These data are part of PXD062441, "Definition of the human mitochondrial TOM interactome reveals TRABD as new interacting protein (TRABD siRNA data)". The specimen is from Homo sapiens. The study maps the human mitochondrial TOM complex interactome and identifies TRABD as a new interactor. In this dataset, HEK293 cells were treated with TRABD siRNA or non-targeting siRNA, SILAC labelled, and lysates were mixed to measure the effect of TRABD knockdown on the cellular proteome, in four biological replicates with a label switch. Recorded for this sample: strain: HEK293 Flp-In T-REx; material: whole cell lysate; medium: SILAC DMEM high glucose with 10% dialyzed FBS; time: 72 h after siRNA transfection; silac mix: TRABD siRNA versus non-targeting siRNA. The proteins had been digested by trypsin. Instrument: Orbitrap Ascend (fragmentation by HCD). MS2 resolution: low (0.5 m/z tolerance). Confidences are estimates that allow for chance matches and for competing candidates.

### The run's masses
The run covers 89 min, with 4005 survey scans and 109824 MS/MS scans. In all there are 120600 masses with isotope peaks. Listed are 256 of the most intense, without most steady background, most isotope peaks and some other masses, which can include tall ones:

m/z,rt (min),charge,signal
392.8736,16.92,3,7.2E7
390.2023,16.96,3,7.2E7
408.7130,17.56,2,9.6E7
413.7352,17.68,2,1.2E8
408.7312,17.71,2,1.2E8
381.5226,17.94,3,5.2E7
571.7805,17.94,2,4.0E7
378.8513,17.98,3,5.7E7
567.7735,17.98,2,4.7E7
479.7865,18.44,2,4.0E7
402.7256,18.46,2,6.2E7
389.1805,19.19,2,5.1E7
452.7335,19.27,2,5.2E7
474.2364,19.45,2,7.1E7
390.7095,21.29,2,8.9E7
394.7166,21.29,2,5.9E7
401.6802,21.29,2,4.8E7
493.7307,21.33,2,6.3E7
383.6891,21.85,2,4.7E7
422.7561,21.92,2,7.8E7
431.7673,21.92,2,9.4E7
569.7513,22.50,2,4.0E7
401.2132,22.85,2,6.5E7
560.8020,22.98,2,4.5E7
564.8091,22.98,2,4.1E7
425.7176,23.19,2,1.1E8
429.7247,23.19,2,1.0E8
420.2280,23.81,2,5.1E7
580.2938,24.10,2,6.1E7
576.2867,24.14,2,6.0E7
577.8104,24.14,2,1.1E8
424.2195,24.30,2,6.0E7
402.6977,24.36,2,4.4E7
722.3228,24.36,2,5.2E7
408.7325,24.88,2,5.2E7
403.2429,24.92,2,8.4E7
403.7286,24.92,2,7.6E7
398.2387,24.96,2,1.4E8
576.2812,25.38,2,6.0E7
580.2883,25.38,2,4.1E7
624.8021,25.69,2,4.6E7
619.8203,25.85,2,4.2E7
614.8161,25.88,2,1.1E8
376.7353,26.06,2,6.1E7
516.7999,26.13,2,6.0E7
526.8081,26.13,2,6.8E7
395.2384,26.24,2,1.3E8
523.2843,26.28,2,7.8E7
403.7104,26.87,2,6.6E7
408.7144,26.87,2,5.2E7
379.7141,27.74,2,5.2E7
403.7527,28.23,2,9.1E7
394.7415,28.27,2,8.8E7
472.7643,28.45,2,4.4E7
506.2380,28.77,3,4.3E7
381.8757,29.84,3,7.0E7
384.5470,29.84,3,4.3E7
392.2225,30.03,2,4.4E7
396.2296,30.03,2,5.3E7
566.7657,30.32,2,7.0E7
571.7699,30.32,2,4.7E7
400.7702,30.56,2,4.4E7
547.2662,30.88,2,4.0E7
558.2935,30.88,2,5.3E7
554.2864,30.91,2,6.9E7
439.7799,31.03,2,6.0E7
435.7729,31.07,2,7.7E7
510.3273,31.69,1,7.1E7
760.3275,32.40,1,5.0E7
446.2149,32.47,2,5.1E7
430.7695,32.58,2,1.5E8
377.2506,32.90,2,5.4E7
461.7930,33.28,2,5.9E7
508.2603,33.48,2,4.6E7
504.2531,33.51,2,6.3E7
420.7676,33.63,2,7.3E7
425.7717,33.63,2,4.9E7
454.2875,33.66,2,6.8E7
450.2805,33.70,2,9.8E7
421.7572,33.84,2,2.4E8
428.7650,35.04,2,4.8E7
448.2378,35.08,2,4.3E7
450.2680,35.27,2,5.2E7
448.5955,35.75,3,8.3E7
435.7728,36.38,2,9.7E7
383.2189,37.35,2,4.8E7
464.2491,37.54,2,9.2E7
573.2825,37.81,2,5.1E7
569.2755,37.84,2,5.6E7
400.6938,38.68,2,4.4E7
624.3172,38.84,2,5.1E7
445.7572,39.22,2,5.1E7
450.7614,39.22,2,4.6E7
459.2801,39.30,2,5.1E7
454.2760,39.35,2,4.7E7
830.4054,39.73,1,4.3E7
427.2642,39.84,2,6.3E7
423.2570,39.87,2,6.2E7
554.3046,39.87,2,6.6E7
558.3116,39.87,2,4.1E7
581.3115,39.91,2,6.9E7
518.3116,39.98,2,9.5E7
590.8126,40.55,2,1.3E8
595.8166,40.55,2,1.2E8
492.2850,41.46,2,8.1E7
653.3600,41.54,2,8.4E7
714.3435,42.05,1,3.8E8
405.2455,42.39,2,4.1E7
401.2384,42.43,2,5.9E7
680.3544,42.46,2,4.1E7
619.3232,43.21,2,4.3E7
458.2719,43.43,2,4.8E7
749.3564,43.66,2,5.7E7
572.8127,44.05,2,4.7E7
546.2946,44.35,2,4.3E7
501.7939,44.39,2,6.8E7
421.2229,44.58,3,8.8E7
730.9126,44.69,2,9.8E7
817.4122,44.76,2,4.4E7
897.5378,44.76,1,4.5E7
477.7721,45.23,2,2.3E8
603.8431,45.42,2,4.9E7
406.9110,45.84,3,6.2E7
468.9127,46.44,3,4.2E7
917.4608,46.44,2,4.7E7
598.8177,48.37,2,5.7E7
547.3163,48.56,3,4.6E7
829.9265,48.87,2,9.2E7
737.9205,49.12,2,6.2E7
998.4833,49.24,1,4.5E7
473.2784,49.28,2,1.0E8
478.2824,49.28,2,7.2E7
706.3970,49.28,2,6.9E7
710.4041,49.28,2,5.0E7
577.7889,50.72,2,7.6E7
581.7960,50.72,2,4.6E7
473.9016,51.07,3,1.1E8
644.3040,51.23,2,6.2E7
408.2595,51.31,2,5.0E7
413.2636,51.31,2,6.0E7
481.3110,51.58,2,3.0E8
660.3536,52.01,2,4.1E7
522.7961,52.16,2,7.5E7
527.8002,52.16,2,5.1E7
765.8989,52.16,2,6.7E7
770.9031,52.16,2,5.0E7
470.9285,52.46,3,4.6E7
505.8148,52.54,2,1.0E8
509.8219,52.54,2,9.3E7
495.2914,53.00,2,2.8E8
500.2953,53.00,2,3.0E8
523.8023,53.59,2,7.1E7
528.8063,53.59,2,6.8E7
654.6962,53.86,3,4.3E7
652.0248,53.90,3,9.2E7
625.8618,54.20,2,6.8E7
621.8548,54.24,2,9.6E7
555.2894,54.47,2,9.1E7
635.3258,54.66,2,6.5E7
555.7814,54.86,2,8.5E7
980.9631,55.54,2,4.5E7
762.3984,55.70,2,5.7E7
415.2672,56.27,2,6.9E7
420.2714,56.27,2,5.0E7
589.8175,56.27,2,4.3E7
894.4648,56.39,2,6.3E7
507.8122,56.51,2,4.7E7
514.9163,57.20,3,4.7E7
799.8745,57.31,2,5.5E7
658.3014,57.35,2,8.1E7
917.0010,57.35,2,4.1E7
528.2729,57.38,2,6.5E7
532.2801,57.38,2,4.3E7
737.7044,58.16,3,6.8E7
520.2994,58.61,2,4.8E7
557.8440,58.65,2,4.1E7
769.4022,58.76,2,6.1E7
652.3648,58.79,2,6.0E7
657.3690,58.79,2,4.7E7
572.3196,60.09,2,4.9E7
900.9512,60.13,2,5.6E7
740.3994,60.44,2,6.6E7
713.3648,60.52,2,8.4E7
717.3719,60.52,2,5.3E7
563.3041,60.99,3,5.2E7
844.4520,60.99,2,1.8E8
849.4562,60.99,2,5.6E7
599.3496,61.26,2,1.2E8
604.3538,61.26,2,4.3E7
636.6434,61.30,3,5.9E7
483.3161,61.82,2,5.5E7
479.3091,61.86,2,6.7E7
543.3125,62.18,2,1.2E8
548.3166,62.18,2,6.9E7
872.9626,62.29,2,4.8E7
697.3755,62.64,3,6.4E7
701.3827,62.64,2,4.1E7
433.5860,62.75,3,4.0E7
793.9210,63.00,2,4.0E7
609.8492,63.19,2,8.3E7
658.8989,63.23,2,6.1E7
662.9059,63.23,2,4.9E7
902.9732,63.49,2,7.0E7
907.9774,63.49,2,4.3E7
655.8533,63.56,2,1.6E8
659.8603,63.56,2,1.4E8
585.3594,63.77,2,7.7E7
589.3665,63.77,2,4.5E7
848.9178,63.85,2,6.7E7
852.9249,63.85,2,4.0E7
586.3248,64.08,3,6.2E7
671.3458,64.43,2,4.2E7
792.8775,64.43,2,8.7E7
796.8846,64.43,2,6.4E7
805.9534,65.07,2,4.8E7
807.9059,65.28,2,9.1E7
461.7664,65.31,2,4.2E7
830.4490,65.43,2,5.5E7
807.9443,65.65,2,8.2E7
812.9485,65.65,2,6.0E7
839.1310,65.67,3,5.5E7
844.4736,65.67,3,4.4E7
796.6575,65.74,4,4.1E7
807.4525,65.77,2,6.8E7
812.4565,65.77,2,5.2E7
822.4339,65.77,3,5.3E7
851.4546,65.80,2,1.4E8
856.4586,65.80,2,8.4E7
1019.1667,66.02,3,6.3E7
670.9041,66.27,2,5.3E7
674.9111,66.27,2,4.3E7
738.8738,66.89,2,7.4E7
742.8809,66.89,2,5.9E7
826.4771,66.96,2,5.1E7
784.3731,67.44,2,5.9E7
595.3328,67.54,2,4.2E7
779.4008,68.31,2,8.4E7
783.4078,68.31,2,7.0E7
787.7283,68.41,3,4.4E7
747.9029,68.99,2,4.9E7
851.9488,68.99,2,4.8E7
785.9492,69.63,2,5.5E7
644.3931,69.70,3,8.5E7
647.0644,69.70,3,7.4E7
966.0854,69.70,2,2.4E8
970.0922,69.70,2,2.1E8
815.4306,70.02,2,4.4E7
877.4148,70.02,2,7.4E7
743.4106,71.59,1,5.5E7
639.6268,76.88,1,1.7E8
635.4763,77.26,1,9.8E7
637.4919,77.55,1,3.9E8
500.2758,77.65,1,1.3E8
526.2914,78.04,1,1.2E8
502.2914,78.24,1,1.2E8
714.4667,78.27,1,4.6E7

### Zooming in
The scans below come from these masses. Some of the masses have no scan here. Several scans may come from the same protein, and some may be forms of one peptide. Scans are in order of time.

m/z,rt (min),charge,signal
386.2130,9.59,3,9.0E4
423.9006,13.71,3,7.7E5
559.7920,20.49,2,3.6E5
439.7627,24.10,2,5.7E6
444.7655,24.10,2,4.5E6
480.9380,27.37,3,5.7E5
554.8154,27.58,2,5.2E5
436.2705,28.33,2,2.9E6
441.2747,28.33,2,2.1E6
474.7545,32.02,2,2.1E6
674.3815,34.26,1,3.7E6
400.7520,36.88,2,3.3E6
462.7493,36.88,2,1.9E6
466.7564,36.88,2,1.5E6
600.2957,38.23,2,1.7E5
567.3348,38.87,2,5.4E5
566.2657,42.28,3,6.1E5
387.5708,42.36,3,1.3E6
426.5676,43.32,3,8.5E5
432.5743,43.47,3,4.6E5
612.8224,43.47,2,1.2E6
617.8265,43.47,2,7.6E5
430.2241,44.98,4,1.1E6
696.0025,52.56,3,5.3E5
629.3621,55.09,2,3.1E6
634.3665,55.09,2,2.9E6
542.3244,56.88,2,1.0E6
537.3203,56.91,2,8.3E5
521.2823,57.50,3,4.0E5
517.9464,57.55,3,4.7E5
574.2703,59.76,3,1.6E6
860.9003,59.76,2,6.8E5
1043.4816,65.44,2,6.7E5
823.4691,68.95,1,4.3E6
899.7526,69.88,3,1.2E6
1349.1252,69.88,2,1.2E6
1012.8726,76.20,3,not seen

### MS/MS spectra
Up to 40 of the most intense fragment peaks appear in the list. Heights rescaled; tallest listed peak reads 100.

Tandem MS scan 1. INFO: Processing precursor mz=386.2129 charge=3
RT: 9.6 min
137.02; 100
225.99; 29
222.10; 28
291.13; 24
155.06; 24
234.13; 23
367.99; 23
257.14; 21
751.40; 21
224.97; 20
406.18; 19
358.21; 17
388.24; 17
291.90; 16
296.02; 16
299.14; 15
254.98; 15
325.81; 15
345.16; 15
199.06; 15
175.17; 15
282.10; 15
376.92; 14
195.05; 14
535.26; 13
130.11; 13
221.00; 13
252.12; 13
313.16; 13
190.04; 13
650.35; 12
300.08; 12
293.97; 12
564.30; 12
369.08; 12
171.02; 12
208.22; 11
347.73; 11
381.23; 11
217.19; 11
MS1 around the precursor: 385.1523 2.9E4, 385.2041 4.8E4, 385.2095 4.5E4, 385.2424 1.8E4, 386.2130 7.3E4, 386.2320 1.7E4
Top hit: K[Label:13C(6)15N(2)]APTTDEDK[Label:13C(6)15N(2)]K[Label:13C(6)15N(2)]
Estimated confidence: 99%
Other candidates: none found
From: Eukaryotic translation initiation factor 3 subunit C (EIF3C, Q99613) (or a close relative)
Ion assignments: 137.02 [y1-H2O], 291.13 [y2], 155.06 [y1], 751.40 [y6 or b7], 406.18 [y3 or b4], 388.24 [y3-H2O or b4-H2O], 325.81 [y5^2+], 535.26 [y4], 190.04 [b2-H2O], 650.35 [y5]

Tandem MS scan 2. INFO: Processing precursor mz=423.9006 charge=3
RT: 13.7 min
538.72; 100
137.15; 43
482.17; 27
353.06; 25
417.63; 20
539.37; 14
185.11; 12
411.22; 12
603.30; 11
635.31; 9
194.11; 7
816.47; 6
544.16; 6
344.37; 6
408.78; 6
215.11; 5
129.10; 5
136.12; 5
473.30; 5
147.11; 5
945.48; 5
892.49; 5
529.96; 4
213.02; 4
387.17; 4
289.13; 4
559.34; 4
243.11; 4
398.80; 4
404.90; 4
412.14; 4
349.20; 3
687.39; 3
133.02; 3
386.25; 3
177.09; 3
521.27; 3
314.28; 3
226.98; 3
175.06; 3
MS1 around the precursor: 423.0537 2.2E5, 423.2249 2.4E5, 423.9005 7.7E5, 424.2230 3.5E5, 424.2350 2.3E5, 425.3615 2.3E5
Top hit: GK[Label:13C(6)15N(2)]LEEQR[Label:13C(6)15N(4)]PER[Label:13C(6)15N(4)]
Estimated confidence: 99%
Other candidates: none found
From: Translationally-controlled tumor protein (TPT1, P13693)
Ion assignments: 538.72 [y8^2+], 482.17 [y7^2+], 353.06 [y5^2+], 417.63 [y6^2+], 185.11 [y1], 411.22 [y3], 194.11 [b2], 945.48 [y7-H2O], 559.34 [y4-H2O], 412.14 [y3 isotope], 687.39 [y5-H2O], 177.09 [b2-NH3], 314.28 [y2]

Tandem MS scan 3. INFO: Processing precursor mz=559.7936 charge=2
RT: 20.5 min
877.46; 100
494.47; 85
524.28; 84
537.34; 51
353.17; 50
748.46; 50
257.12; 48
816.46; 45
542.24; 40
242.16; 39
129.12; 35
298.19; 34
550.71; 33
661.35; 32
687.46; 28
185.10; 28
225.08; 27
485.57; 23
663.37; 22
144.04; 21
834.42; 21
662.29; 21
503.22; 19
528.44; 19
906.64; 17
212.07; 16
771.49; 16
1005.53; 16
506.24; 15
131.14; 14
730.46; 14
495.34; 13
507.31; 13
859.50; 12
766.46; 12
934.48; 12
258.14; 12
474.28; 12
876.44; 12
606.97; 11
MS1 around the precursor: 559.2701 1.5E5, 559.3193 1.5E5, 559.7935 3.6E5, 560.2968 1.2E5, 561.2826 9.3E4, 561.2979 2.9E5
Top hit: IQESHPELR[Label:13C(6)15N(4)]
Estimated confidence: 99%
Other candidates: none found
From: Sideroflexin-1 (SFXN1, Q9H9B4)
Ion assignments: 877.46 [y7], 524.28 [y4], 353.17 [b3-H2O], 748.46 [y6], 242.16 [b2], 298.19 [y2], 550.71 [parent-H2O^2+], 661.35 [y5], 185.10 [y1], 225.08 [b2-NH3], 503.22 [y8^2+], 1005.53 [y8], 506.24 [y4-H2O], 730.46 [y6-H2O], 859.50 [y7-H2O], 934.48 [b8]

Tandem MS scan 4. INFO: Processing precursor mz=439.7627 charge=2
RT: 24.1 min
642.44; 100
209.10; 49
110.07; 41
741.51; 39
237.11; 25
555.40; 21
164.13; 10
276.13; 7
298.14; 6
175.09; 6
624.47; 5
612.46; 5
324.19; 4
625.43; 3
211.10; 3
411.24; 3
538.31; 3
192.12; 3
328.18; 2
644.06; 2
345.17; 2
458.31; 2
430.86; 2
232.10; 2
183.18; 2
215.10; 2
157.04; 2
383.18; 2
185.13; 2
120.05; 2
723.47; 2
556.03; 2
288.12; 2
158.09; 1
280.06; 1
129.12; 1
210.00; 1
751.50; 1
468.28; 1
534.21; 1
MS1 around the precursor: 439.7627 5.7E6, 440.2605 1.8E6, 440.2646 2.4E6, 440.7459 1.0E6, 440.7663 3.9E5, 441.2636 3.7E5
Top hit: HVSPLIGR
Estimated confidence: 99%
Other candidates: none found
From: Sideroflexin-1 (SFXN1, Q9H9B4)
Ion assignments: 642.44 [y6], 209.10 [a2], 741.51 [y7], 237.11 [b2], 555.40 [y5], 164.13 [y3-H2O^2+], 175.09 [y1], 624.47 [y6-H2O], 324.19 [b3], 211.10 [b4^2+], 538.31 [y5-NH3], 328.18 [y3-NH3], 345.17 [y3], 458.31 [y4], 430.86 [parent-H2O^2+], 232.10 [y2]

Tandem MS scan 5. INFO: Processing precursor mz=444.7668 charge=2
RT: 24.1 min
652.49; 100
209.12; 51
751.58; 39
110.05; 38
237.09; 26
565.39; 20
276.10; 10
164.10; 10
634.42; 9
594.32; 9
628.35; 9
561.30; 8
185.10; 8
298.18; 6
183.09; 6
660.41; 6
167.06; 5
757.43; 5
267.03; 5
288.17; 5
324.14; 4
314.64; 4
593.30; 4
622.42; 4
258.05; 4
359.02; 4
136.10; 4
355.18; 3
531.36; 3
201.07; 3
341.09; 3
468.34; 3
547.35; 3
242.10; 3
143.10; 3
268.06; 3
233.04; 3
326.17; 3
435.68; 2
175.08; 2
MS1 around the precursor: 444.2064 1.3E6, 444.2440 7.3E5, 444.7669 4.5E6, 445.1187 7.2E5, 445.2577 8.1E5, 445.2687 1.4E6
Against scan 4, the neutral mass is about 10.01 Da heavier. The peaks in common include that scan's b2 and b3. Moved by the same mass: scan 4's y1 to 185.10, y2 to 242.10, y3 to 355.18, y4 to 468.34, y5 to 565.39.
Top hit: HVSPLIGR[Label:13C(6)15N(4)]
Estimated confidence: 99%
Other candidates: none found
From: Sideroflexin-1 (SFXN1, Q9H9B4)
Ion assignments: 652.49 [y6], 209.12 [a2], 751.58 [y7], 237.09 [b2], 565.39 [y5], 634.42 [y6-H2O], 185.10 [y1], 167.06 [y1-H2O], 324.14 [b3], 355.18 [y3], 468.34 [y4], 547.35 [y5-H2O], 242.10 [y2]

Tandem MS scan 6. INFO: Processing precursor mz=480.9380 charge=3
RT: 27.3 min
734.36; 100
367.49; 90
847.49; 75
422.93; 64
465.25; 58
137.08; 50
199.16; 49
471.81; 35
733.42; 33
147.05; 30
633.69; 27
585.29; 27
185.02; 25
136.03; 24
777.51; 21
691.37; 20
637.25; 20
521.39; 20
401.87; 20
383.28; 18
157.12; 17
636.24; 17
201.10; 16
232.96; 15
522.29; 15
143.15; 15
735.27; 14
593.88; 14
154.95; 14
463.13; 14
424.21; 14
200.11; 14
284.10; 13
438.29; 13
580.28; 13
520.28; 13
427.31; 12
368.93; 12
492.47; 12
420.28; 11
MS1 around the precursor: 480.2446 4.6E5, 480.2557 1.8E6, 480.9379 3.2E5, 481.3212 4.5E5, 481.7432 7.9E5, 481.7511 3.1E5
Top hit: SSPSVK[Label:13C(6)15N(2)]PAVDPAAAK[Label:13C(6)15N(2)]
Estimated confidence: 99%
Other candidates: none found
From: Anamorsin (CIAPIN1, Q6FI81)
Ion assignments: 847.49 [y9], 465.25 [y5], 137.08 [y1-H2O], 147.05 [a2], 585.29 [y12^2+], 691.37 [b7], 157.12 [b2-H2O], 154.95 [y1], 424.21 [y9^2+], 580.28 [y6], 492.47 [y10^2+]

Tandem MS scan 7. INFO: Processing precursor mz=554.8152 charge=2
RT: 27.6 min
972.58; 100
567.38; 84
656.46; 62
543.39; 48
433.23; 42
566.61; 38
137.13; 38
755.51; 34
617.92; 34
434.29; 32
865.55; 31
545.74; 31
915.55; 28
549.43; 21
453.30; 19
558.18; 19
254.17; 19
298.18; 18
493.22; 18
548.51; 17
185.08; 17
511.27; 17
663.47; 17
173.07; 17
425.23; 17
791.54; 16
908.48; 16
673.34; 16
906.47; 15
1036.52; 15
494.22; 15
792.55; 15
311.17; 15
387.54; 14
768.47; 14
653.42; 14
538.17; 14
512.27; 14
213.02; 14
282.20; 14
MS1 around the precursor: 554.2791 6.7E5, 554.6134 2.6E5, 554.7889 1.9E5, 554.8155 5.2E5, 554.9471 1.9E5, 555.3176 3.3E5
Top hit: K[Label:13C(6)15N(2)]GC[Carbamidomethyl]VITISGR[Label:13C(6)15N(4)]
Estimated confidence: 99%
Other candidates: none found
From: Cytosolic acyl coenzyme A thioester hydrolase (ACOT7, O00154)
Ion assignments: 972.58 [y9], 656.46 [y6], 543.39 [y5], 755.51 [y7], 545.74 [parent-H2O^2+], 915.55 [y8], 549.43 [b5-NH3], 453.30 [b4], 185.08 [y1], 425.23 [a4 or y4-NH3], 906.47 [b9-H2O], 311.17 [y3-H2O]

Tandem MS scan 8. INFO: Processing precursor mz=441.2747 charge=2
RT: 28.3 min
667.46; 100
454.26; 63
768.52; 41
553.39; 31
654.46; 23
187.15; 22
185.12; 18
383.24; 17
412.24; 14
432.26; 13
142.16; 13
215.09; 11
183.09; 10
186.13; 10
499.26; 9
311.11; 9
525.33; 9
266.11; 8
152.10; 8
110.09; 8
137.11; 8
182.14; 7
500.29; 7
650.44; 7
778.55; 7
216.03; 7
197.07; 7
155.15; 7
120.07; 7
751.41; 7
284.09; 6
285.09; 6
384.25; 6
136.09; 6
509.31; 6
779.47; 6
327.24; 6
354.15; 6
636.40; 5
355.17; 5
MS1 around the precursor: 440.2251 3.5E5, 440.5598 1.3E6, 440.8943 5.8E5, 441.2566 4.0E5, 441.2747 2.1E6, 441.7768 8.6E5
Top hit: LTNVAVVR[Label:13C(6)15N(4)]
Estimated confidence: 99%
Other candidates: none found
From: Ribosome maturation protein SBDS (SBDS, Q9Y3A5)
Ion assignments: 667.46 [y6], 454.26 [y4], 768.52 [y7], 553.39 [y5], 187.15 [a2], 185.12 [y1], 383.24 [y3], 432.26 [parent-H2O^2+], 215.09 [b2], 499.26 [b5], 311.11 [b3-H2O], 266.11 [y2-H2O], 650.44 [y6-NH3], 197.07 [b2-H2O], 751.41 [y7-NH3], 284.09 [y2], 384.25 [y3 isotope]

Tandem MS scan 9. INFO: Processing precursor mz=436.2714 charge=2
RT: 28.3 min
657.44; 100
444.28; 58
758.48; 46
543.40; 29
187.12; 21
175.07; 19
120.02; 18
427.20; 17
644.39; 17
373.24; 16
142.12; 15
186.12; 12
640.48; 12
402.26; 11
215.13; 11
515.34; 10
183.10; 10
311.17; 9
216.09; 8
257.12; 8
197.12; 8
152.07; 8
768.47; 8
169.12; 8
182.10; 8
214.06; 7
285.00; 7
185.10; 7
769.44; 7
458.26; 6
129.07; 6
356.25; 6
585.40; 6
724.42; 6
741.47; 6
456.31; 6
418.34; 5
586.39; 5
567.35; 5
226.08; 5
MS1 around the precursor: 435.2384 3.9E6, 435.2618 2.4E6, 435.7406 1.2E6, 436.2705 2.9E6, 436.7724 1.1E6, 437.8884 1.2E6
Relative to scan 8, the neutral mass is about 10.01 Da lighter. The peaks in common include that scan's b2. Shifted by that mass: that scan's y1 to 175.07, y3 to 373.24, y4 to 444.28, y5 to 543.40, y6 to 657.44.
Top hit: LTNVAVVR
Estimated confidence: 99%
Other candidates: none found
From: Ribosome maturation protein SBDS (SBDS, Q9Y3A5)
Ion assignments: 657.44 [y6], 444.28 [y4], 758.48 [y7], 543.40 [y5], 187.12 [a2], 175.07 [y1], 373.24 [y3], 215.13 [b2], 311.17 [b3-H2O], 257.12 [y2-NH3], 197.12 [b2-H2O], 356.25 [y3-NH3], 741.47 [y7-NH3]

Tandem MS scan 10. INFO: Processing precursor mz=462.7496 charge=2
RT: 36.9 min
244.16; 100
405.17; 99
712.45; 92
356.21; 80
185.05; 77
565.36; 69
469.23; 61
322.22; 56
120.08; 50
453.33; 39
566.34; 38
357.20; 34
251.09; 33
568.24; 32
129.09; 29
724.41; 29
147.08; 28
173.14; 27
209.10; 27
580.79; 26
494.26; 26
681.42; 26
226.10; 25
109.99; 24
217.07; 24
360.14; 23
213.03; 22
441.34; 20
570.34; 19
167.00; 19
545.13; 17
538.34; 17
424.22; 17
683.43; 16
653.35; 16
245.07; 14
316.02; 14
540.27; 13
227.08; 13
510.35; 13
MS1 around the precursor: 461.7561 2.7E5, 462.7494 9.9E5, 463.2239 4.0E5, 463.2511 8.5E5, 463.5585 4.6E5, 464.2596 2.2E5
Top hit: DPFAHLPK
Estimated confidence: 99%
Other candidates: none found
From: Elongation factor 1-gamma (EEF1G, P26641)
Ion assignments: 244.16 [y2], 405.17 [y7^2+], 712.45 [y6], 185.05 [a2], 565.36 [y5], 120.08 [immonium F], 568.24 [b5], 129.09 [y1-H2O], 147.08 [y1], 494.26 [y4], 681.42 [b6], 226.10 [y2-H2O], 109.99 [immonium H], 360.14 [b3], 213.03 [b2], 653.35 [a6], 540.27 [a5]

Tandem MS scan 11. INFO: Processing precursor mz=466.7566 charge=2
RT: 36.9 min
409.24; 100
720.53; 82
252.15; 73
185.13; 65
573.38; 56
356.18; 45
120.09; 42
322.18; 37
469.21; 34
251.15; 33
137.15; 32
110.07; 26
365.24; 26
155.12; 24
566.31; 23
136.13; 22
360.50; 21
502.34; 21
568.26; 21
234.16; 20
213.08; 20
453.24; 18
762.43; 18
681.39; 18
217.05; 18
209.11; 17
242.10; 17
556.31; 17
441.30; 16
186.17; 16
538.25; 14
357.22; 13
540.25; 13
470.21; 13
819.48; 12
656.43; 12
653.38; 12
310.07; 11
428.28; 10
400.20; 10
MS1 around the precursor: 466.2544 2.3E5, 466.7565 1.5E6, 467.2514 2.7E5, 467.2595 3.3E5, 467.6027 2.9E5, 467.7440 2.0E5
Against scan 10, the neutral mass is about 8.01 Da heavier. Shared peaks include scan 10's b2, b5 and b6. Shifted by that mass: that scan's y1 to 155.12, y2 to 252.15, y4 to 502.34, y5 to 573.38, y6 to 720.53.
Top hit: DPFAHLPK[Label:13C(6)15N(2)]
Estimated confidence: 99%
Other candidates: none found
From: Elongation factor 1-gamma (EEF1G, P26641)
Ion assignments: 409.24 [y7^2+], 720.53 [y6], 252.15 [y2], 185.13 [a2], 573.38 [y5], 120.09 [immonium F], 137.15 [y1-H2O], 110.07 [immonium H], 365.24 [y3], 155.12 [y1], 502.34 [y4], 568.26 [b5], 234.16 [y2-H2O], 213.08 [b2], 681.39 [b6], 556.31 [y5-NH3], 540.25 [a5], 653.38 [a6]

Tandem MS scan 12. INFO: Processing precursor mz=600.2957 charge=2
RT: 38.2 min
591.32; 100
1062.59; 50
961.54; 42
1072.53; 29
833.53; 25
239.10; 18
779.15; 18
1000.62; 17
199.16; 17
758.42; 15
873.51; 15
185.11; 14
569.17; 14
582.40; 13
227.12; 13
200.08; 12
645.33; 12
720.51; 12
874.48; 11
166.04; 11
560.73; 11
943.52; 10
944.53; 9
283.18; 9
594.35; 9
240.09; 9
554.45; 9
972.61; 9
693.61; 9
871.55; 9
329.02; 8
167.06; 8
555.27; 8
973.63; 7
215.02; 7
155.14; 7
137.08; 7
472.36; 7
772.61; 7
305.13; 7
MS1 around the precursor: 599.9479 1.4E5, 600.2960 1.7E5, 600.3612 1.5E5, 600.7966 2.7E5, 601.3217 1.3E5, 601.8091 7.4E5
Top hit: HTQLEQMFR[Label:13C(6)15N(4)]
Estimated confidence: 99%
Other candidates: none found
From: Ribosome maturation protein SBDS (SBDS, Q9Y3A5)
Ion assignments: 1062.59 [y8], 961.54 [y7], 833.53 [y6], 239.10 [b2], 185.11 [y1], 943.52 [y7-H2O], 472.36 [y7-H2O^2+], 305.13 [b5^2+]

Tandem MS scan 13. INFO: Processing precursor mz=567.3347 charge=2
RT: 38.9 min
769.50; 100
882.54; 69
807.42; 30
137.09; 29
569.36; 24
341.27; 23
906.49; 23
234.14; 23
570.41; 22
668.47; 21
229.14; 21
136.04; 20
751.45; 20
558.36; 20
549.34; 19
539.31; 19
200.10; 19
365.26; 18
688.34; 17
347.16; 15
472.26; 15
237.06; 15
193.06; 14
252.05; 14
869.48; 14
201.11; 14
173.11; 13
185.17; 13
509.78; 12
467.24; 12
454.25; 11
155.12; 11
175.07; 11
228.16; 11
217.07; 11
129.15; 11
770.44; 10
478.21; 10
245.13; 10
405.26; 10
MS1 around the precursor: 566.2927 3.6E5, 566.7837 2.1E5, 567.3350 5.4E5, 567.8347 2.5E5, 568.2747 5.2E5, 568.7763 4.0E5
Top hit: DK[Label:13C(6)15N(2)]LTELQLR[Label:13C(6)15N(4)]
Estimated confidence: 99%
Other candidates: none found
From: Transmembrane emp24 domain-containing protein 4 (TMED4, Q7Z7H5)
Ion assignments: 769.50 [y6], 882.54 [y7], 234.14 [b2-H2O], 668.47 [y5], 751.45 [y6-H2O], 558.36 [parent-H2O^2+], 539.31 [y4], 365.26 [b3], 347.16 [b3-H2O], 252.05 [b2], 185.17 [y1], 770.44 [y6 isotope]

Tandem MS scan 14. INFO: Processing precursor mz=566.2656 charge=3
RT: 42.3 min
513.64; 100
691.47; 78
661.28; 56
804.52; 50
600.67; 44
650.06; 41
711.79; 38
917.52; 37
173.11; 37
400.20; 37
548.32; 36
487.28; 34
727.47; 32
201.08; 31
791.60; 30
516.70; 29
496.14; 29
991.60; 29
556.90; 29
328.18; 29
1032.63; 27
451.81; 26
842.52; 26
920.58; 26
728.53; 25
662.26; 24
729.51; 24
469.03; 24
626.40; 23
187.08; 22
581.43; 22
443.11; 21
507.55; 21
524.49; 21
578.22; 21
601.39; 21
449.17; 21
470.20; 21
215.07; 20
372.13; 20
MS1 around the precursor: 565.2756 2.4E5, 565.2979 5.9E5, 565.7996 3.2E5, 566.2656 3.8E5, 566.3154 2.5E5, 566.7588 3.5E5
Top hit: NC[Carbamidomethyl]TC[Carbamidomethyl]GLAEELEK[Label:13C(6)15N(2)]EK[Label:13C(6)15N(2)]
Estimated confidence: 99%
Other candidates: none found
From: Anamorsin (CIAPIN1, Q6FI81)
Ion assignments: 661.28 [y11^2+], 711.79 [y12^2+], 791.60 [y6], 496.14 [y8^2+], 991.60 [y8], 451.81 [y7-H2O^2+], 920.58 [y7], 581.43 [y10^2+]

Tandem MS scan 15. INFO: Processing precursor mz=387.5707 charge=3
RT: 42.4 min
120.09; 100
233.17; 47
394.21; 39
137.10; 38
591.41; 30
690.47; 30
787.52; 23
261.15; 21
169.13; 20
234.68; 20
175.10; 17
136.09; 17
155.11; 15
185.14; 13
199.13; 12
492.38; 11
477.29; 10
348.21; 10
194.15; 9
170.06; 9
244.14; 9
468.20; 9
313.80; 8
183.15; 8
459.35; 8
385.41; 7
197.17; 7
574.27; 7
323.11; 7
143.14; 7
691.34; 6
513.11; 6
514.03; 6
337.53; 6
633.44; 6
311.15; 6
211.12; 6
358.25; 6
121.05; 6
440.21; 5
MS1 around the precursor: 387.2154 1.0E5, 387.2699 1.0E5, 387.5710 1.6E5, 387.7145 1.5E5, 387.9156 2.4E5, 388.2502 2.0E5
Top hit: FILPVNEGK[Label:13C(6)15N(2)]K[Label:13C(6)15N(2)]
Estimated confidence: 99%
Other candidates: none found
From: Ribosome maturation protein SBDS (SBDS, Q9Y3A5)
Ion assignments: 120.09 [immonium F], 233.17 [a2], 394.21 [y7^2+], 137.10 [y1-H2O], 591.41 [y5], 690.47 [y6], 787.52 [y7], 261.15 [b2], 175.10 [y3^2+], 155.11 [y1], 477.29 [y4], 348.21 [y3], 244.14 [b2-NH3], 459.35 [y4-H2O], 385.41 [y7-H2O^2+], 574.27 [y5-NH3], 691.34 [y6 isotope]

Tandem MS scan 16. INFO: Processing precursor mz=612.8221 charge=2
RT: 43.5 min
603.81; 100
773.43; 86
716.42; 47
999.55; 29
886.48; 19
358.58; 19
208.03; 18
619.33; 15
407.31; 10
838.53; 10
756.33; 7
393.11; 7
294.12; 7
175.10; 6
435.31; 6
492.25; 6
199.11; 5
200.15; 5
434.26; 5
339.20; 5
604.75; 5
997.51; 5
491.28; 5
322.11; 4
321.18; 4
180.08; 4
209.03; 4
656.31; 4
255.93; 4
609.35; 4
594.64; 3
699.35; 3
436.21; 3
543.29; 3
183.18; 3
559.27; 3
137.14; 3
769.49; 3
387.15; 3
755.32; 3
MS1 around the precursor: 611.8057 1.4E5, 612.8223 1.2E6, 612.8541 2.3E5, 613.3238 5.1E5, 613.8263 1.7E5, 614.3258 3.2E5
Top hit: QPLLGPPESMR
Estimated confidence: 99%
Other candidates: none found
From: Eukaryotic translation initiation factor 3 subunit C (EIF3C, Q99613) (or a close relative)
Ion assignments: 603.81 [parent-H2O^2+], 773.43 [y7], 716.42 [y6], 999.55 [y9], 886.48 [y8], 358.58 [y6^2+], 208.03 [b2-H2O], 619.33 [y5], 756.33 [y7-NH3], 393.11 [y3], 175.10 [y1], 435.31 [b4-NH3], 492.25 [b5-NH3], 434.26 [b4-H2O], 339.20 [b3], 491.28 [b5-H2O], 322.11 [b3-NH3], 321.18 [b3-H2O], 699.35 [y6-NH3], 387.15 [y7^2+], 755.32 [y7-H2O]

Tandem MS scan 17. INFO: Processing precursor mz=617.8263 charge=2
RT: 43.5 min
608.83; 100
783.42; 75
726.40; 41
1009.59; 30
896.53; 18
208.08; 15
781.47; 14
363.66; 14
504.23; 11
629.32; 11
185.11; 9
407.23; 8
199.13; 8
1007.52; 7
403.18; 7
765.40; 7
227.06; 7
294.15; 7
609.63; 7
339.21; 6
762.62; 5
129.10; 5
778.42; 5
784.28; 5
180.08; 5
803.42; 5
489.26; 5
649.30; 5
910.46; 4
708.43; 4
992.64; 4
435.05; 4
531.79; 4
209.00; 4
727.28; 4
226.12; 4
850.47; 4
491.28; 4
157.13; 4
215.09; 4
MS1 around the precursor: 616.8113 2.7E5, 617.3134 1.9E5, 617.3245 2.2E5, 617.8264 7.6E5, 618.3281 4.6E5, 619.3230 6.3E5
Relative to scan 16, this peptide measures about 10.01 Da heavier. Recurring here: that scan's b3. Shifted by that mass, divided by the ion's charge: scan 16's y1 to 185.11, y3 to 403.18, y5 to 629.32, y6 to 726.40, y6^2+ to 363.66.
Top hit: QPLLGPPESMR[Label:13C(6)15N(4)]
Estimated confidence: 99%
Other candidates: none found
From: Eukaryotic translation initiation factor 3 subunit C (EIF3C, Q99613) (or a close relative)
Ion assignments: 608.83 [parent-H2O^2+], 783.42 [y7], 726.40 [y6], 1009.59 [y9], 896.53 [y8], 208.08 [b2-H2O], 363.66 [y6^2+], 629.32 [y5], 185.11 [y1], 403.18 [y3], 765.40 [y7-H2O], 339.21 [b3], 784.28 [y7 isotope], 708.43 [y6-H2O], 992.64 [y9-NH3], 727.28 [y6 isotope], 226.12 [b2], 491.28 [b5-H2O]

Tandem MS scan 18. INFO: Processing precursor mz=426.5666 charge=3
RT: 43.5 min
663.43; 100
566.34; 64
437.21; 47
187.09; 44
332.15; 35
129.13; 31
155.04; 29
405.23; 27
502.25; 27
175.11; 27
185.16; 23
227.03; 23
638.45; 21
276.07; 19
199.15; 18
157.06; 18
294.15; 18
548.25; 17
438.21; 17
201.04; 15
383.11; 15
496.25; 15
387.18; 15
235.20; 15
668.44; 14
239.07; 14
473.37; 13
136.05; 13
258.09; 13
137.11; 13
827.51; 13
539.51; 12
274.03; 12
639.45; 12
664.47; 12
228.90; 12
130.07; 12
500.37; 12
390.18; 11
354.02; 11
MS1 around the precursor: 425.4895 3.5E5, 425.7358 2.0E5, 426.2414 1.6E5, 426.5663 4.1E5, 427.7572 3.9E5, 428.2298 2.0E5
Top hit: FKEPLPEYVR
Estimated confidence: 99%
Other candidates: none found
From: RNA-binding protein NOB1 (NOB1, Q9ULX3)
Ion assignments: 663.43 [y5], 566.34 [y4], 437.21 [y3], 332.15 [y5^2+], 405.23 [b3], 502.25 [b4], 175.11 [y1], 276.07 [b2], 157.06 [y1-H2O], 548.25 [y4-H2O], 438.21 [y3 isotope], 387.18 [b3-H2O], 136.05 [immonium Y], 258.09 [b2-H2O], 274.03 [y2], 664.47 [y5 isotope]

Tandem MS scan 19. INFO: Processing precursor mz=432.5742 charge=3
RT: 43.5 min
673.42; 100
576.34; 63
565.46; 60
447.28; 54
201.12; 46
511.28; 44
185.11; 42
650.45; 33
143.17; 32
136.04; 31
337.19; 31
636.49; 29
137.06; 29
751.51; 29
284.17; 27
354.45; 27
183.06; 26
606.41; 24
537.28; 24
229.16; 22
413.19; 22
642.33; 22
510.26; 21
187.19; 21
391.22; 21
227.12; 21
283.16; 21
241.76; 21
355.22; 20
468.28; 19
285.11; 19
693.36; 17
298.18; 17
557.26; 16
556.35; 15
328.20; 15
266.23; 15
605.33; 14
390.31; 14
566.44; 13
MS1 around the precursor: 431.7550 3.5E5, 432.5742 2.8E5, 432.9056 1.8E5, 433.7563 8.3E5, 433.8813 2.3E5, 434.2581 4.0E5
Top hit: FK[Label:13C(6)15N(2)]EPLPEYVR[Label:13C(6)15N(4)]
Estimated confidence: 99%
Other candidates: none found
From: RNA-binding protein NOB1 (NOB1, Q9ULX3)
Ion assignments: 673.42 [y5], 576.34 [y4], 447.28 [y3], 185.11 [y1], 136.04 [immonium Y], 337.19 [y5^2+], 284.17 [y2 or b2], 413.19 [b3], 510.26 [b4], 556.35 [b9^2+], 328.20 [y5-H2O^2+], 266.23 [b2-H2O or y2-H2O], 605.33 [b5-H2O]

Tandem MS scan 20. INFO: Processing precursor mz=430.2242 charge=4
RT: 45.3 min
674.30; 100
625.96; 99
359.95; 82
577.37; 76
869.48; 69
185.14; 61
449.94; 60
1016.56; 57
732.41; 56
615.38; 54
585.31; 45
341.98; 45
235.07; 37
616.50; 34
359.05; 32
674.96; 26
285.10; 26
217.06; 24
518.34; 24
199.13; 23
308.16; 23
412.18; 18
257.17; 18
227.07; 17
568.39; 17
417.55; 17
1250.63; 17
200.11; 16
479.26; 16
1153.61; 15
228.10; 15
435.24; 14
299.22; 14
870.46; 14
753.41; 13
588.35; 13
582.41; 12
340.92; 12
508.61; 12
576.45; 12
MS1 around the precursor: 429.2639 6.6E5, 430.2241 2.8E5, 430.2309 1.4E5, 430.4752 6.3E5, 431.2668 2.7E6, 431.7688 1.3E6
Top hit: VLSAPPHFHFGQTNR[Label:13C(6)15N(4)]
Estimated confidence: 99%
Other candidates: none found
From: Elongation factor 1-gamma (EEF1G, P26641)
Ion assignments: 674.30 [y11^2+], 625.96 [y10^2+], 577.37 [y9^2+], 869.48 [y7], 185.14 [y1], 449.94 [y11^3+], 1016.56 [y8], 732.41 [y6], 585.31 [y5], 568.39 [y9-H2O^2+ or y5-NH3], 417.55 [y10^3+], 1250.63 [y10], 1153.61 [y9], 435.24 [y7^2+], 299.22 [y2], 870.46 [y7 isotope], 753.41 [y13^2+], 508.61 [y8^2+]

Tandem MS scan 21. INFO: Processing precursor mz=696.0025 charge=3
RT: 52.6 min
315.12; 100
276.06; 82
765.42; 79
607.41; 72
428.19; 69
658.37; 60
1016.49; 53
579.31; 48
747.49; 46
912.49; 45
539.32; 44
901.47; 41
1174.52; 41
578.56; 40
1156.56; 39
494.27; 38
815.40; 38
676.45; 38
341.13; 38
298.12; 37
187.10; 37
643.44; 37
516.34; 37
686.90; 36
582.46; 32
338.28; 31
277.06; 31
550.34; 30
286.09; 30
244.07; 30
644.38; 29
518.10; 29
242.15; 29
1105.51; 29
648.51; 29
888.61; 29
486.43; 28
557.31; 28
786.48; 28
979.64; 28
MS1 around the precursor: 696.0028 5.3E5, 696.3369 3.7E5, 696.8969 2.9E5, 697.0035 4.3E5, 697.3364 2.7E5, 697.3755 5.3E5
Top hit: K[Label:13C(6)15N(2)]EDLISAFGTDDQTEIC[Carbamidomethyl]K[Label:13C(6)15N(2)]
Estimated confidence: 99%
Other candidates: none found
From: Ribosome maturation protein SBDS (SBDS, Q9Y3A5)
Ion assignments: 315.12 [y2], 765.42 [b7 or b14^2+], 607.41 [b5], 428.19 [y3], 658.37 [y5], 1016.49 [y8], 912.49 [b8], 901.47 [y7], 1174.52 [y10], 494.27 [b4], 550.34 [y9-H2O^2+], 557.31 [y4], 786.48 [y6]

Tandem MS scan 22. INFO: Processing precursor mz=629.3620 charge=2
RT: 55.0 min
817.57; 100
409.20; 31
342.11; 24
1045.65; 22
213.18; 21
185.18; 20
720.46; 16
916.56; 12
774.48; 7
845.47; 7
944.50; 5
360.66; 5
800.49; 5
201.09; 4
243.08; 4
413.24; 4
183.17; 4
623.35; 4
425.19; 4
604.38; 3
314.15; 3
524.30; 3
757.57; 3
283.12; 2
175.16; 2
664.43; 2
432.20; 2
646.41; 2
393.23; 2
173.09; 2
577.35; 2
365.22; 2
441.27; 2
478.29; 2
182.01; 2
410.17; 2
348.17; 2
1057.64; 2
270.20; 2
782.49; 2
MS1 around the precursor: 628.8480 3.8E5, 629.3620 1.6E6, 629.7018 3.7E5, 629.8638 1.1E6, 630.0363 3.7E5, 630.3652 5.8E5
Top hit: VLEVPPVVYSR
Estimated confidence: 99%
Other candidates: none found
From: Cytosolic acyl coenzyme A thioester hydrolase (ACOT7, O00154)
Ion assignments: 817.57 [y7], 409.20 [y7^2+], 342.11 [b3], 1045.65 [y9], 213.18 [b2], 185.18 [a2], 720.46 [y6], 916.56 [y8], 360.66 [y6^2+], 800.49 [y7-NH3], 413.24 [a4], 623.35 [y5], 425.19 [y3], 314.15 [a3], 524.30 [y4], 175.16 [y1], 441.27 [b4]

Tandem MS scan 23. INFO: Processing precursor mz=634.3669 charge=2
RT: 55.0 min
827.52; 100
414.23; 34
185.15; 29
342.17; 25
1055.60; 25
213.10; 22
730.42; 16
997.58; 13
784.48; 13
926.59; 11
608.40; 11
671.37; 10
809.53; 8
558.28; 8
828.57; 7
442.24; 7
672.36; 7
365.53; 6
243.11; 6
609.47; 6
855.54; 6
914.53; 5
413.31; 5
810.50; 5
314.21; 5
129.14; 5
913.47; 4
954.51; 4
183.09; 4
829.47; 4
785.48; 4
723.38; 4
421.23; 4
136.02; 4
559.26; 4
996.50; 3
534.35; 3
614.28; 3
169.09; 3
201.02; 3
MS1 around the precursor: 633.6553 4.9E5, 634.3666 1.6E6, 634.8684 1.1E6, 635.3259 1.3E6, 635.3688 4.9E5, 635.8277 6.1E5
Relative to scan 22, the neutral mass is about 10.01 Da heavier. Shared peaks include that scan's b2 and b3. Moved by the same mass, divided by the ion's charge: scan 22's y4 to 534.35, y6 to 730.42, y7 to 827.52, y7^2+ to 414.23, y8 to 926.59.
Top hit: VLEVPPVVYSR[Label:13C(6)15N(4)]
Estimated confidence: 99%
Other candidates: none found
From: Cytosolic acyl coenzyme A thioester hydrolase (ACOT7, O00154)
Ion assignments: 827.52 [y7], 414.23 [y7^2+], 185.15 [y1 or a2], 342.17 [b3], 1055.60 [y9], 213.10 [b2], 730.42 [y6], 926.59 [y8], 809.53 [y7-H2O], 828.57 [y7 isotope], 413.31 [a4], 314.21 [a3], 136.02 [immonium Y], 996.50 [b9], 534.35 [y4]

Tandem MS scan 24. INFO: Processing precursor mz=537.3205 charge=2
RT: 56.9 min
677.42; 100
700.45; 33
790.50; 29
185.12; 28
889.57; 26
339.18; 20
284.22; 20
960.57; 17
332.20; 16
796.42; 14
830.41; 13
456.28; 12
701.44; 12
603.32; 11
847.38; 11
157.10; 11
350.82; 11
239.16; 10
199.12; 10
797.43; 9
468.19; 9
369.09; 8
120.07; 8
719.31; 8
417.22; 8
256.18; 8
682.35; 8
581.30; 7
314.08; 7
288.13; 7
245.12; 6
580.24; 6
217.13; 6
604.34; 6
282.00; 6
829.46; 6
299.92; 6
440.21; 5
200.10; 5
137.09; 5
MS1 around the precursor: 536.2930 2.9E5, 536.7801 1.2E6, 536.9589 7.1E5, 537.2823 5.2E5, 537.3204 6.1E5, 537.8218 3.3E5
Top hit: LAVLPYELR
Estimated confidence: 99%
Other candidates: none found
From: RNA-binding protein NOB1 (NOB1, Q9ULX3)
Ion assignments: 677.42 [y5], 790.50 [y6], 185.12 [b2], 889.57 [y7], 339.18 [y5^2+], 284.22 [b3], 960.57 [y8], 157.10 [y1-H2O or a2], 417.22 [y3], 256.18 [a3], 288.13 [y2], 580.24 [y4]

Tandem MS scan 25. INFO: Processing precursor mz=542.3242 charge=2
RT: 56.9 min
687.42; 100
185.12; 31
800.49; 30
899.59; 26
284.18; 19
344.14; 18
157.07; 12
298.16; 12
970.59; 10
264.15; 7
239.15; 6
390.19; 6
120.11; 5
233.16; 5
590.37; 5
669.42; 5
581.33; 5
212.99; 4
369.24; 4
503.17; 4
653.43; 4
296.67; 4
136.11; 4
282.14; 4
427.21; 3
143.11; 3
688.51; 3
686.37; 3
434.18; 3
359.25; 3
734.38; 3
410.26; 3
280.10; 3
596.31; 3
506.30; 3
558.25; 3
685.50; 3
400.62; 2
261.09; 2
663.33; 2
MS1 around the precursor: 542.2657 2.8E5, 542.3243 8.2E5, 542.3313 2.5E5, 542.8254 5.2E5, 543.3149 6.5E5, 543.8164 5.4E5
Compared with scan 24, this peptide measures about 10.01 Da heavier. Recurring here: that scan's b3. Shifted by that mass, divided by the ion's charge: that scan's y2 to 298.16, y3 to 427.21, y4 to 590.37, y5 to 687.42, y5^2+ to 344.14.
Top hit: LAVLPYELR[Label:13C(6)15N(4)]
Estimated confidence: 99%
Other candidates: none found
From: RNA-binding protein NOB1 (NOB1, Q9ULX3)
Ion assignments: 687.42 [y5], 185.12 [y1 or b2], 800.49 [y6], 899.59 [y7 or b8], 284.18 [b3], 344.14 [y5^2+], 157.07 [a2], 298.16 [y2], 970.59 [y8], 590.37 [y4], 669.42 [y5-H2O], 136.11 [immonium Y], 427.21 [y3], 688.51 [y5 isotope], 410.26 [y3-NH3]

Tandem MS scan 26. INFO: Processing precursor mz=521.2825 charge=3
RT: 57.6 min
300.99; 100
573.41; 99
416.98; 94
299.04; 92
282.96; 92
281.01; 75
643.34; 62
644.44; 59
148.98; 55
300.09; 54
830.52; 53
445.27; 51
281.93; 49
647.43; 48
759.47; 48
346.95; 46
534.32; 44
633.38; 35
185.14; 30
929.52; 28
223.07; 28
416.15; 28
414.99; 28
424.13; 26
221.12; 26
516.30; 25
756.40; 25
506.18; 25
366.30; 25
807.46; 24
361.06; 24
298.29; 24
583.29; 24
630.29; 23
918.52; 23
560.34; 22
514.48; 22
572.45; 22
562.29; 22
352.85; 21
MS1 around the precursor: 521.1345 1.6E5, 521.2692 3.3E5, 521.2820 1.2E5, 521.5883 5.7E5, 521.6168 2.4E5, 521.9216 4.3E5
Top hit: APVEHVVADAGAFLR[Label:13C(6)15N(4)]
Estimated confidence: 99%
Other candidates: none found
From: RNA-binding protein NOB1 (NOB1, Q9ULX3)
Ion assignments: 573.41 [y5], 644.44 [y6], 830.52 [y8], 445.27 [y3], 759.47 [y7], 534.32 [b5], 633.38 [b6], 185.14 [y1], 929.52 [y9], 416.15 [y8^2+], 516.30 [y4 or b5-H2O], 298.29 [y2], 583.29 [y11^2+], 918.52 [b9]

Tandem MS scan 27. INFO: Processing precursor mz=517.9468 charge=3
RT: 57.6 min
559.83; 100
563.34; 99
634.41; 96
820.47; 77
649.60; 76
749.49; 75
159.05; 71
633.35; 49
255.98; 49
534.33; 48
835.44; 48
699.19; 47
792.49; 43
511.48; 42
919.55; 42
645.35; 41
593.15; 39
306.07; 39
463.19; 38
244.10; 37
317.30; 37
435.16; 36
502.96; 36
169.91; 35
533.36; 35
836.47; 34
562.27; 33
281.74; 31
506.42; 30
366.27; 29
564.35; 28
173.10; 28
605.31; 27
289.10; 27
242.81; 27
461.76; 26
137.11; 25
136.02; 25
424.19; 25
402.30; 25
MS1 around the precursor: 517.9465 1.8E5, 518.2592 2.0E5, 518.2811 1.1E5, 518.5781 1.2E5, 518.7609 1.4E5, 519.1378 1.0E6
Relative to scan 26, the neutral mass is about 10.01 Da lighter. Recurring here: scan 26's b5 and b6. Moved by the same mass: that scan's y3 to 435.16, y5 to 563.34, y6 to 634.41, y7 to 749.49, y8 to 820.47.
Top hit: APVEHVVADAGAFLR
Estimated confidence: 99%
Other candidates: none found
From: RNA-binding protein NOB1 (NOB1, Q9ULX3)
Ion assignments: 563.34 [y5], 634.41 [y6], 820.47 [y8], 749.49 [y7], 633.35 [b6], 534.33 [b5], 919.55 [y9], 317.30 [b6^2+], 435.16 [y3], 506.42 [y4], 366.27 [y7-H2O^2+], 564.35 [y5 isotope], 605.31 [a6]

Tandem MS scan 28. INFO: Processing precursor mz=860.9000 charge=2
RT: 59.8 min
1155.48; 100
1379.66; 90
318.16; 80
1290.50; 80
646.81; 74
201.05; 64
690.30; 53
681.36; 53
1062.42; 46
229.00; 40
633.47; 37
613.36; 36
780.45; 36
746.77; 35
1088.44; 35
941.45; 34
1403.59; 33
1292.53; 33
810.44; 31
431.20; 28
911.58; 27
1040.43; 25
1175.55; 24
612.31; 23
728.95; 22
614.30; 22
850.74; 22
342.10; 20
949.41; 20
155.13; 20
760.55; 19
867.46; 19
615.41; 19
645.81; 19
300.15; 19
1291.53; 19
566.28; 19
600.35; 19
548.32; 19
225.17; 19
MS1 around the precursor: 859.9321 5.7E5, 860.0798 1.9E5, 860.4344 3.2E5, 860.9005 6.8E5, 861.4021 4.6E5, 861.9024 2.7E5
Top hit: DLISHDEMFSDIYK[Label:13C(6)15N(2)]
Estimated confidence: 99%
Other candidates: none found
From: Translationally-controlled tumor protein (TPT1, P13693)
Ion assignments: 1155.48 [y9], 1379.66 [y11], 318.16 [y2], 1290.50 [b11], 646.81 [y10^2+], 201.05 [a2], 690.30 [y11^2+], 681.36 [b6], 229.00 [b2], 633.47 [y5], 780.45 [y6], 746.77 [y12^2+], 1088.44 [b9], 941.45 [b8], 1403.59 [b12], 1292.53 [y10], 810.44 [b7], 431.20 [y3], 911.58 [y7], 1040.43 [y8], 1175.55 [b10], 342.10 [b3], 155.13 [y1], 645.81 [b11^2+], 300.15 [y2-H2O], 1291.53 [b11 isotope], 566.28 [b5], 548.32 [b5-H2O]

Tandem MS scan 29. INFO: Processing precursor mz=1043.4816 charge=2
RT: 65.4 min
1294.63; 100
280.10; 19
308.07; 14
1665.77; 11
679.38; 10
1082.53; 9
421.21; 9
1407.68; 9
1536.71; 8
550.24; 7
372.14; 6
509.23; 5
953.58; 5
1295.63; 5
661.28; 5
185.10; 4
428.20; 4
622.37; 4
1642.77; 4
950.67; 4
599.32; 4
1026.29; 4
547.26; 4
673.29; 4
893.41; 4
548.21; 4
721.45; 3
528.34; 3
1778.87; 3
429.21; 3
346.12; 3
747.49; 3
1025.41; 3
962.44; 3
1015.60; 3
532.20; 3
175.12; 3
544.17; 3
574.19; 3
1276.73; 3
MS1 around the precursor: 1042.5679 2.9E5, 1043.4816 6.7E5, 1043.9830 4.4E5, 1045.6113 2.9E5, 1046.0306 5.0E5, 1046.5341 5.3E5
Top hit: C[Carbamidomethyl]FIEEIPDETMVIGNYR
Estimated confidence: 99%
Other candidates: none found
From: Transmembrane emp24 domain-containing protein 4 (TMED4, Q7Z7H5) (or a close relative)
Ion assignments: 1294.63 [y11], 280.10 [a2], 308.07 [b2], 1665.77 [y14], 679.38 [b5], 1082.53 [y9], 421.21 [b3], 1407.68 [y12], 1536.71 [y13], 550.24 [b4], 509.23 [y4], 953.58 [y8], 1295.63 [y11 isotope], 661.28 [b5-H2O], 622.37 [y5], 599.32 [y10^2+], 721.45 [y6], 1778.87 [y15], 532.20 [b4-H2O], 175.12 [y1], 1276.73 [y11-H2O]

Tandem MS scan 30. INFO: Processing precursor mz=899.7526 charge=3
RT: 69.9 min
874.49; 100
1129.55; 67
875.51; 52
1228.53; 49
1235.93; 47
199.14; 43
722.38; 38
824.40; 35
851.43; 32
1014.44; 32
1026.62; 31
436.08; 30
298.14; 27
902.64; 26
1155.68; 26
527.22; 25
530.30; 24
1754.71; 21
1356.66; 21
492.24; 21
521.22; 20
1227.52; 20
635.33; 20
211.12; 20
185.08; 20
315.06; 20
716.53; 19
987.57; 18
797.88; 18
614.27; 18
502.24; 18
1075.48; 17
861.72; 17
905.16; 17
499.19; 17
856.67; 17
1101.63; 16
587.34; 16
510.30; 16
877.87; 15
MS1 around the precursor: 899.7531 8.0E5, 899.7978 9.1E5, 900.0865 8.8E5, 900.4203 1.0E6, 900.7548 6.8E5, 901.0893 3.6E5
Top hit: GQELAFPLSPDWQVDYESYTWR[Label:13C(6)15N(4)]
Estimated confidence: 99%
Other candidates: none found
From: Elongation factor 1-gamma (EEF1G, P26641)
Ion assignments: 1129.55 [y8], 1228.53 [y9], 722.38 [y5], 851.43 [y6], 1014.44 [y7], 1026.62 [y16^2+], 298.14 [b3-NH3], 1155.68 [b11], 1754.71 [y13], 1356.66 [y10], 635.33 [y4], 185.08 [y1], 315.06 [b3], 499.19 [b5], 877.87 [y13^2+]

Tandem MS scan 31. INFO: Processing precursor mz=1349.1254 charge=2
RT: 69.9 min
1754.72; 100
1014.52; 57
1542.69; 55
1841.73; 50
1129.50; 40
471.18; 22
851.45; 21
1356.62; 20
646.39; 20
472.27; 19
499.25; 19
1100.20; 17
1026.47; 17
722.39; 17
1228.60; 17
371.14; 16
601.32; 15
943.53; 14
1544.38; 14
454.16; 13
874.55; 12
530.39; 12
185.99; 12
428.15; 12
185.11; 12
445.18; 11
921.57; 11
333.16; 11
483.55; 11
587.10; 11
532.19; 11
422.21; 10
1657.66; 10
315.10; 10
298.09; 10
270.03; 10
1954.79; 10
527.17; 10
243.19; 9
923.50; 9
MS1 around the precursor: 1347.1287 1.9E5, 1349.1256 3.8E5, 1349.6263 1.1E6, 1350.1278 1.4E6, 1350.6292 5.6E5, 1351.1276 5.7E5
Same neutral mass as scan 30, at another charge and at about the same time. Shared peaks include scan 30's y5, y6, y7, y8, y9, y10, y13 and y16^2+.
Top hit: GQELAFPLSPDWQVDYESYTWR[Label:13C(6)15N(4)]
Estimated confidence: 99%
Other candidates: none found
From: Elongation factor 1-gamma (EEF1G, P26641)
Ion assignments: 1754.72 [y13], 1014.52 [y7], 1542.69 [y11], 1841.73 [y14], 1129.50 [y8], 471.18 [a5], 851.45 [y6], 1356.62 [y10], 646.39 [b6], 472.27 [y3], 499.25 [b5], 1100.20 [y17^2+], 1026.47 [y16^2+], 722.39 [y5], 1228.60 [y9], 371.14 [y2], 943.53 [b9], 454.16 [y3-H2O], 185.99 [b2], 428.15 [b4], 185.11 [y1], 921.57 [y14^2+], 1657.66 [y12], 315.10 [b3], 298.09 [b3-NH3], 1954.79 [y15]

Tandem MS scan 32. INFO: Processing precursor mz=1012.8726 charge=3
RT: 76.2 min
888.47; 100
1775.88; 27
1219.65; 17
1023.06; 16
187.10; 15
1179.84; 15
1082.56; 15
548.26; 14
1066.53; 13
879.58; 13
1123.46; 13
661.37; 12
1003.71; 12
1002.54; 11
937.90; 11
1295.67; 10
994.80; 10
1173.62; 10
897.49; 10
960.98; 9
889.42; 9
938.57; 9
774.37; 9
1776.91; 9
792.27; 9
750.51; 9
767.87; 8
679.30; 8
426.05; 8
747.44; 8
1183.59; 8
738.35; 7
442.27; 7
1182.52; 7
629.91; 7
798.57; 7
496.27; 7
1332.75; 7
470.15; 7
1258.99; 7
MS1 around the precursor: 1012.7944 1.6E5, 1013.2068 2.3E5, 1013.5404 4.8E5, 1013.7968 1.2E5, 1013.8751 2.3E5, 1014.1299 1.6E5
Top hit: ESSFDIILSGLVPGSTTLHSAEILAEIAR[Label:13C(6)15N(4)]
Estimated confidence: 90%
Other candidates: none found
From: Anamorsin (CIAPIN1, Q6FI81)
Ion assignments: 888.47 [y17^2+], 1775.88 [y17], 1219.65 [y11], 1023.06 [y20^2+], 1179.84 [y23^2+], 1082.56 [y10], 548.26 [b5-H2O], 1066.53 [y21^2+], 879.58 [y17-H2O^2+], 1123.46 [y22^2+], 661.37 [b6-H2O], 937.90 [y18^2+], 994.80 [y19^2+], 774.37 [b7-H2O], 1776.91 [y17 isotope], 792.27 [b7], 767.87 [y14^2+], 679.30 [b6], 1332.75 [y12]

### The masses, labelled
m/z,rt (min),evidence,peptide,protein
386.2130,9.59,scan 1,K[Label:13C(6)15N(2)]APTTDEDK[Label:13C(6)15N(2)]K[Label:13C(6)15N(2)],EIF3C (or a close relative)
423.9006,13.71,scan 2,GK[Label:13C(6)15N(2)]LEEQR[Label:13C(6)15N(4)]PER[Label:13C(6)15N(4)],TPT1
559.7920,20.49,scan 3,IQESHPELR[Label:13C(6)15N(4)],SFXN1
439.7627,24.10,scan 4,HVSPLIGR,SFXN1
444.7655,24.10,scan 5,HVSPLIGR[Label:13C(6)15N(4)],SFXN1
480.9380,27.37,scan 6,SSPSVK[Label:13C(6)15N(2)]PAVDPAAAK[Label:13C(6)15N(2)],CIAPIN1
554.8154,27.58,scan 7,K[Label:13C(6)15N(2)]GC[Carbamidomethyl]VITISGR[Label:13C(6)15N(4)],ACOT7
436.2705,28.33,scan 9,LTNVAVVR,SBDS
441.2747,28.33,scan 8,LTNVAVVR[Label:13C(6)15N(4)],SBDS
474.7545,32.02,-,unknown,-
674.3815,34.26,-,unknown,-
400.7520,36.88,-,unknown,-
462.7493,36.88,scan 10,DPFAHLPK,EEF1G
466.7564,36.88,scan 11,DPFAHLPK[Label:13C(6)15N(2)],EEF1G
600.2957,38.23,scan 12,HTQLEQMFR[Label:13C(6)15N(4)],SBDS
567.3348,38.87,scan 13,DK[Label:13C(6)15N(2)]LTELQLR[Label:13C(6)15N(4)],TMED4
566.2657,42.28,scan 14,NC[Carbamidomethyl]TC[Carbamidomethyl]GLAEELEK[Label:13C(6)15N(2)]EK[Label:13C(6)15N(2)],CIAPIN1
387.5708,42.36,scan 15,FILPVNEGK[Label:13C(6)15N(2)]K[Label:13C(6)15N(2)],SBDS
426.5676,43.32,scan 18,FKEPLPEYVR,NOB1
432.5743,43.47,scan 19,FK[Label:13C(6)15N(2)]EPLPEYVR[Label:13C(6)15N(4)],NOB1
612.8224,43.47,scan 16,QPLLGPPESMR,EIF3C (or a close relative)
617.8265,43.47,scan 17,QPLLGPPESMR[Label:13C(6)15N(4)],EIF3C (or a close relative)
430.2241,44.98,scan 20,VLSAPPHFHFGQTNR[Label:13C(6)15N(4)],EEF1G
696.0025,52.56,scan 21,K[Label:13C(6)15N(2)]EDLISAFGTDDQTEIC[Carbamidomethyl]K[Label:13C(6)15N(2)],SBDS
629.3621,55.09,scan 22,VLEVPPVVYSR,ACOT7
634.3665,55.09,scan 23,VLEVPPVVYSR[Label:13C(6)15N(4)],ACOT7
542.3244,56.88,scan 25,LAVLPYELR[Label:13C(6)15N(4)],NOB1
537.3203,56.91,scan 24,LAVLPYELR,NOB1
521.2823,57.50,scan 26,APVEHVVADAGAFLR[Label:13C(6)15N(4)],NOB1
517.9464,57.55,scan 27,APVEHVVADAGAFLR,NOB1
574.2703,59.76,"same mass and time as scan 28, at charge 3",DLISHDEMFSDIYK[Label:13C(6)15N(2)],TPT1
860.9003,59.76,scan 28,DLISHDEMFSDIYK[Label:13C(6)15N(2)],TPT1
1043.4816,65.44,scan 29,C[Carbamidomethyl]FIEEIPDETMVIGNYR,TMED4 (or a close relative)
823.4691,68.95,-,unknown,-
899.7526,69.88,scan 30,GQELAFPLSPDWQVDYESYTWR[Label:13C(6)15N(4)],EEF1G
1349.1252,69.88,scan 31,GQELAFPLSPDWQVDYESYTWR[Label:13C(6)15N(4)],EEF1G
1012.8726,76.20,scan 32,ESSFDIILSGLVPGSTTLHSAEILAEIAR[Label:13C(6)15N(4)],CIAPIN1

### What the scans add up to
- Scans 1, 16 and 17: 2 peptides of Eukaryotic translation initiation factor 3 subunit C (EIF3C, Q99613). These scans cover residues 259-268 and 724-734 of its 913 residues. Each could also come from a close relative.
- Scans 2 and 28: 2 peptides of Translationally-controlled tumor protein (TPT1, P13693). These scans cover residues 6-19 and 101-110 of its 172 residues.
- Scans 3, 4 and 5: 2 peptides of Sideroflexin-1 (SFXN1, Q9H9B4). These scans cover residues 171-178 and 306-314 of its 322 residues.
- Scans 6, 14 and 32: 3 peptides of Anamorsin (CIAPIN1, Q6FI81). These scans cover residues 57-85, 182-196 and 248-261 of its 312 residues.
- Scans 7, 22 and 23: 2 peptides of Cytosolic acyl coenzyme A thioester hydrolase (ACOT7, O00154). These scans cover residues 173-183 and 286-295 of its 380 residues.
- Scans 8, 9, 12, 15 and 21: 4 peptides of Ribosome maturation protein SBDS (SBDS, Q9Y3A5). These scans cover residues 12-19, 68-85, 101-109 and 176-185 of its 250 residues.
- Scans 10, 11, 20, 30 and 31: 3 peptides of Elongation factor 1-gamma (EEF1G, P26641). These scans cover residues 31-45, 278-285 and 379-400 of its 437 residues.
- Scans 13 and 29: 2 peptides of Transmembrane emp24 domain-containing protein 4 (TMED4, Q7Z7H5). These scans cover residues 41-57 and 151-159 of its 227 residues. 1 of the peptides could also come from a close relative.
- Scans 18, 19, 24, 25, 26 and 27: 3 peptides of RNA-binding protein NOB1 (NOB1, Q9ULX3). These scans cover residues 2-16 and 46-64 of its 412 residues.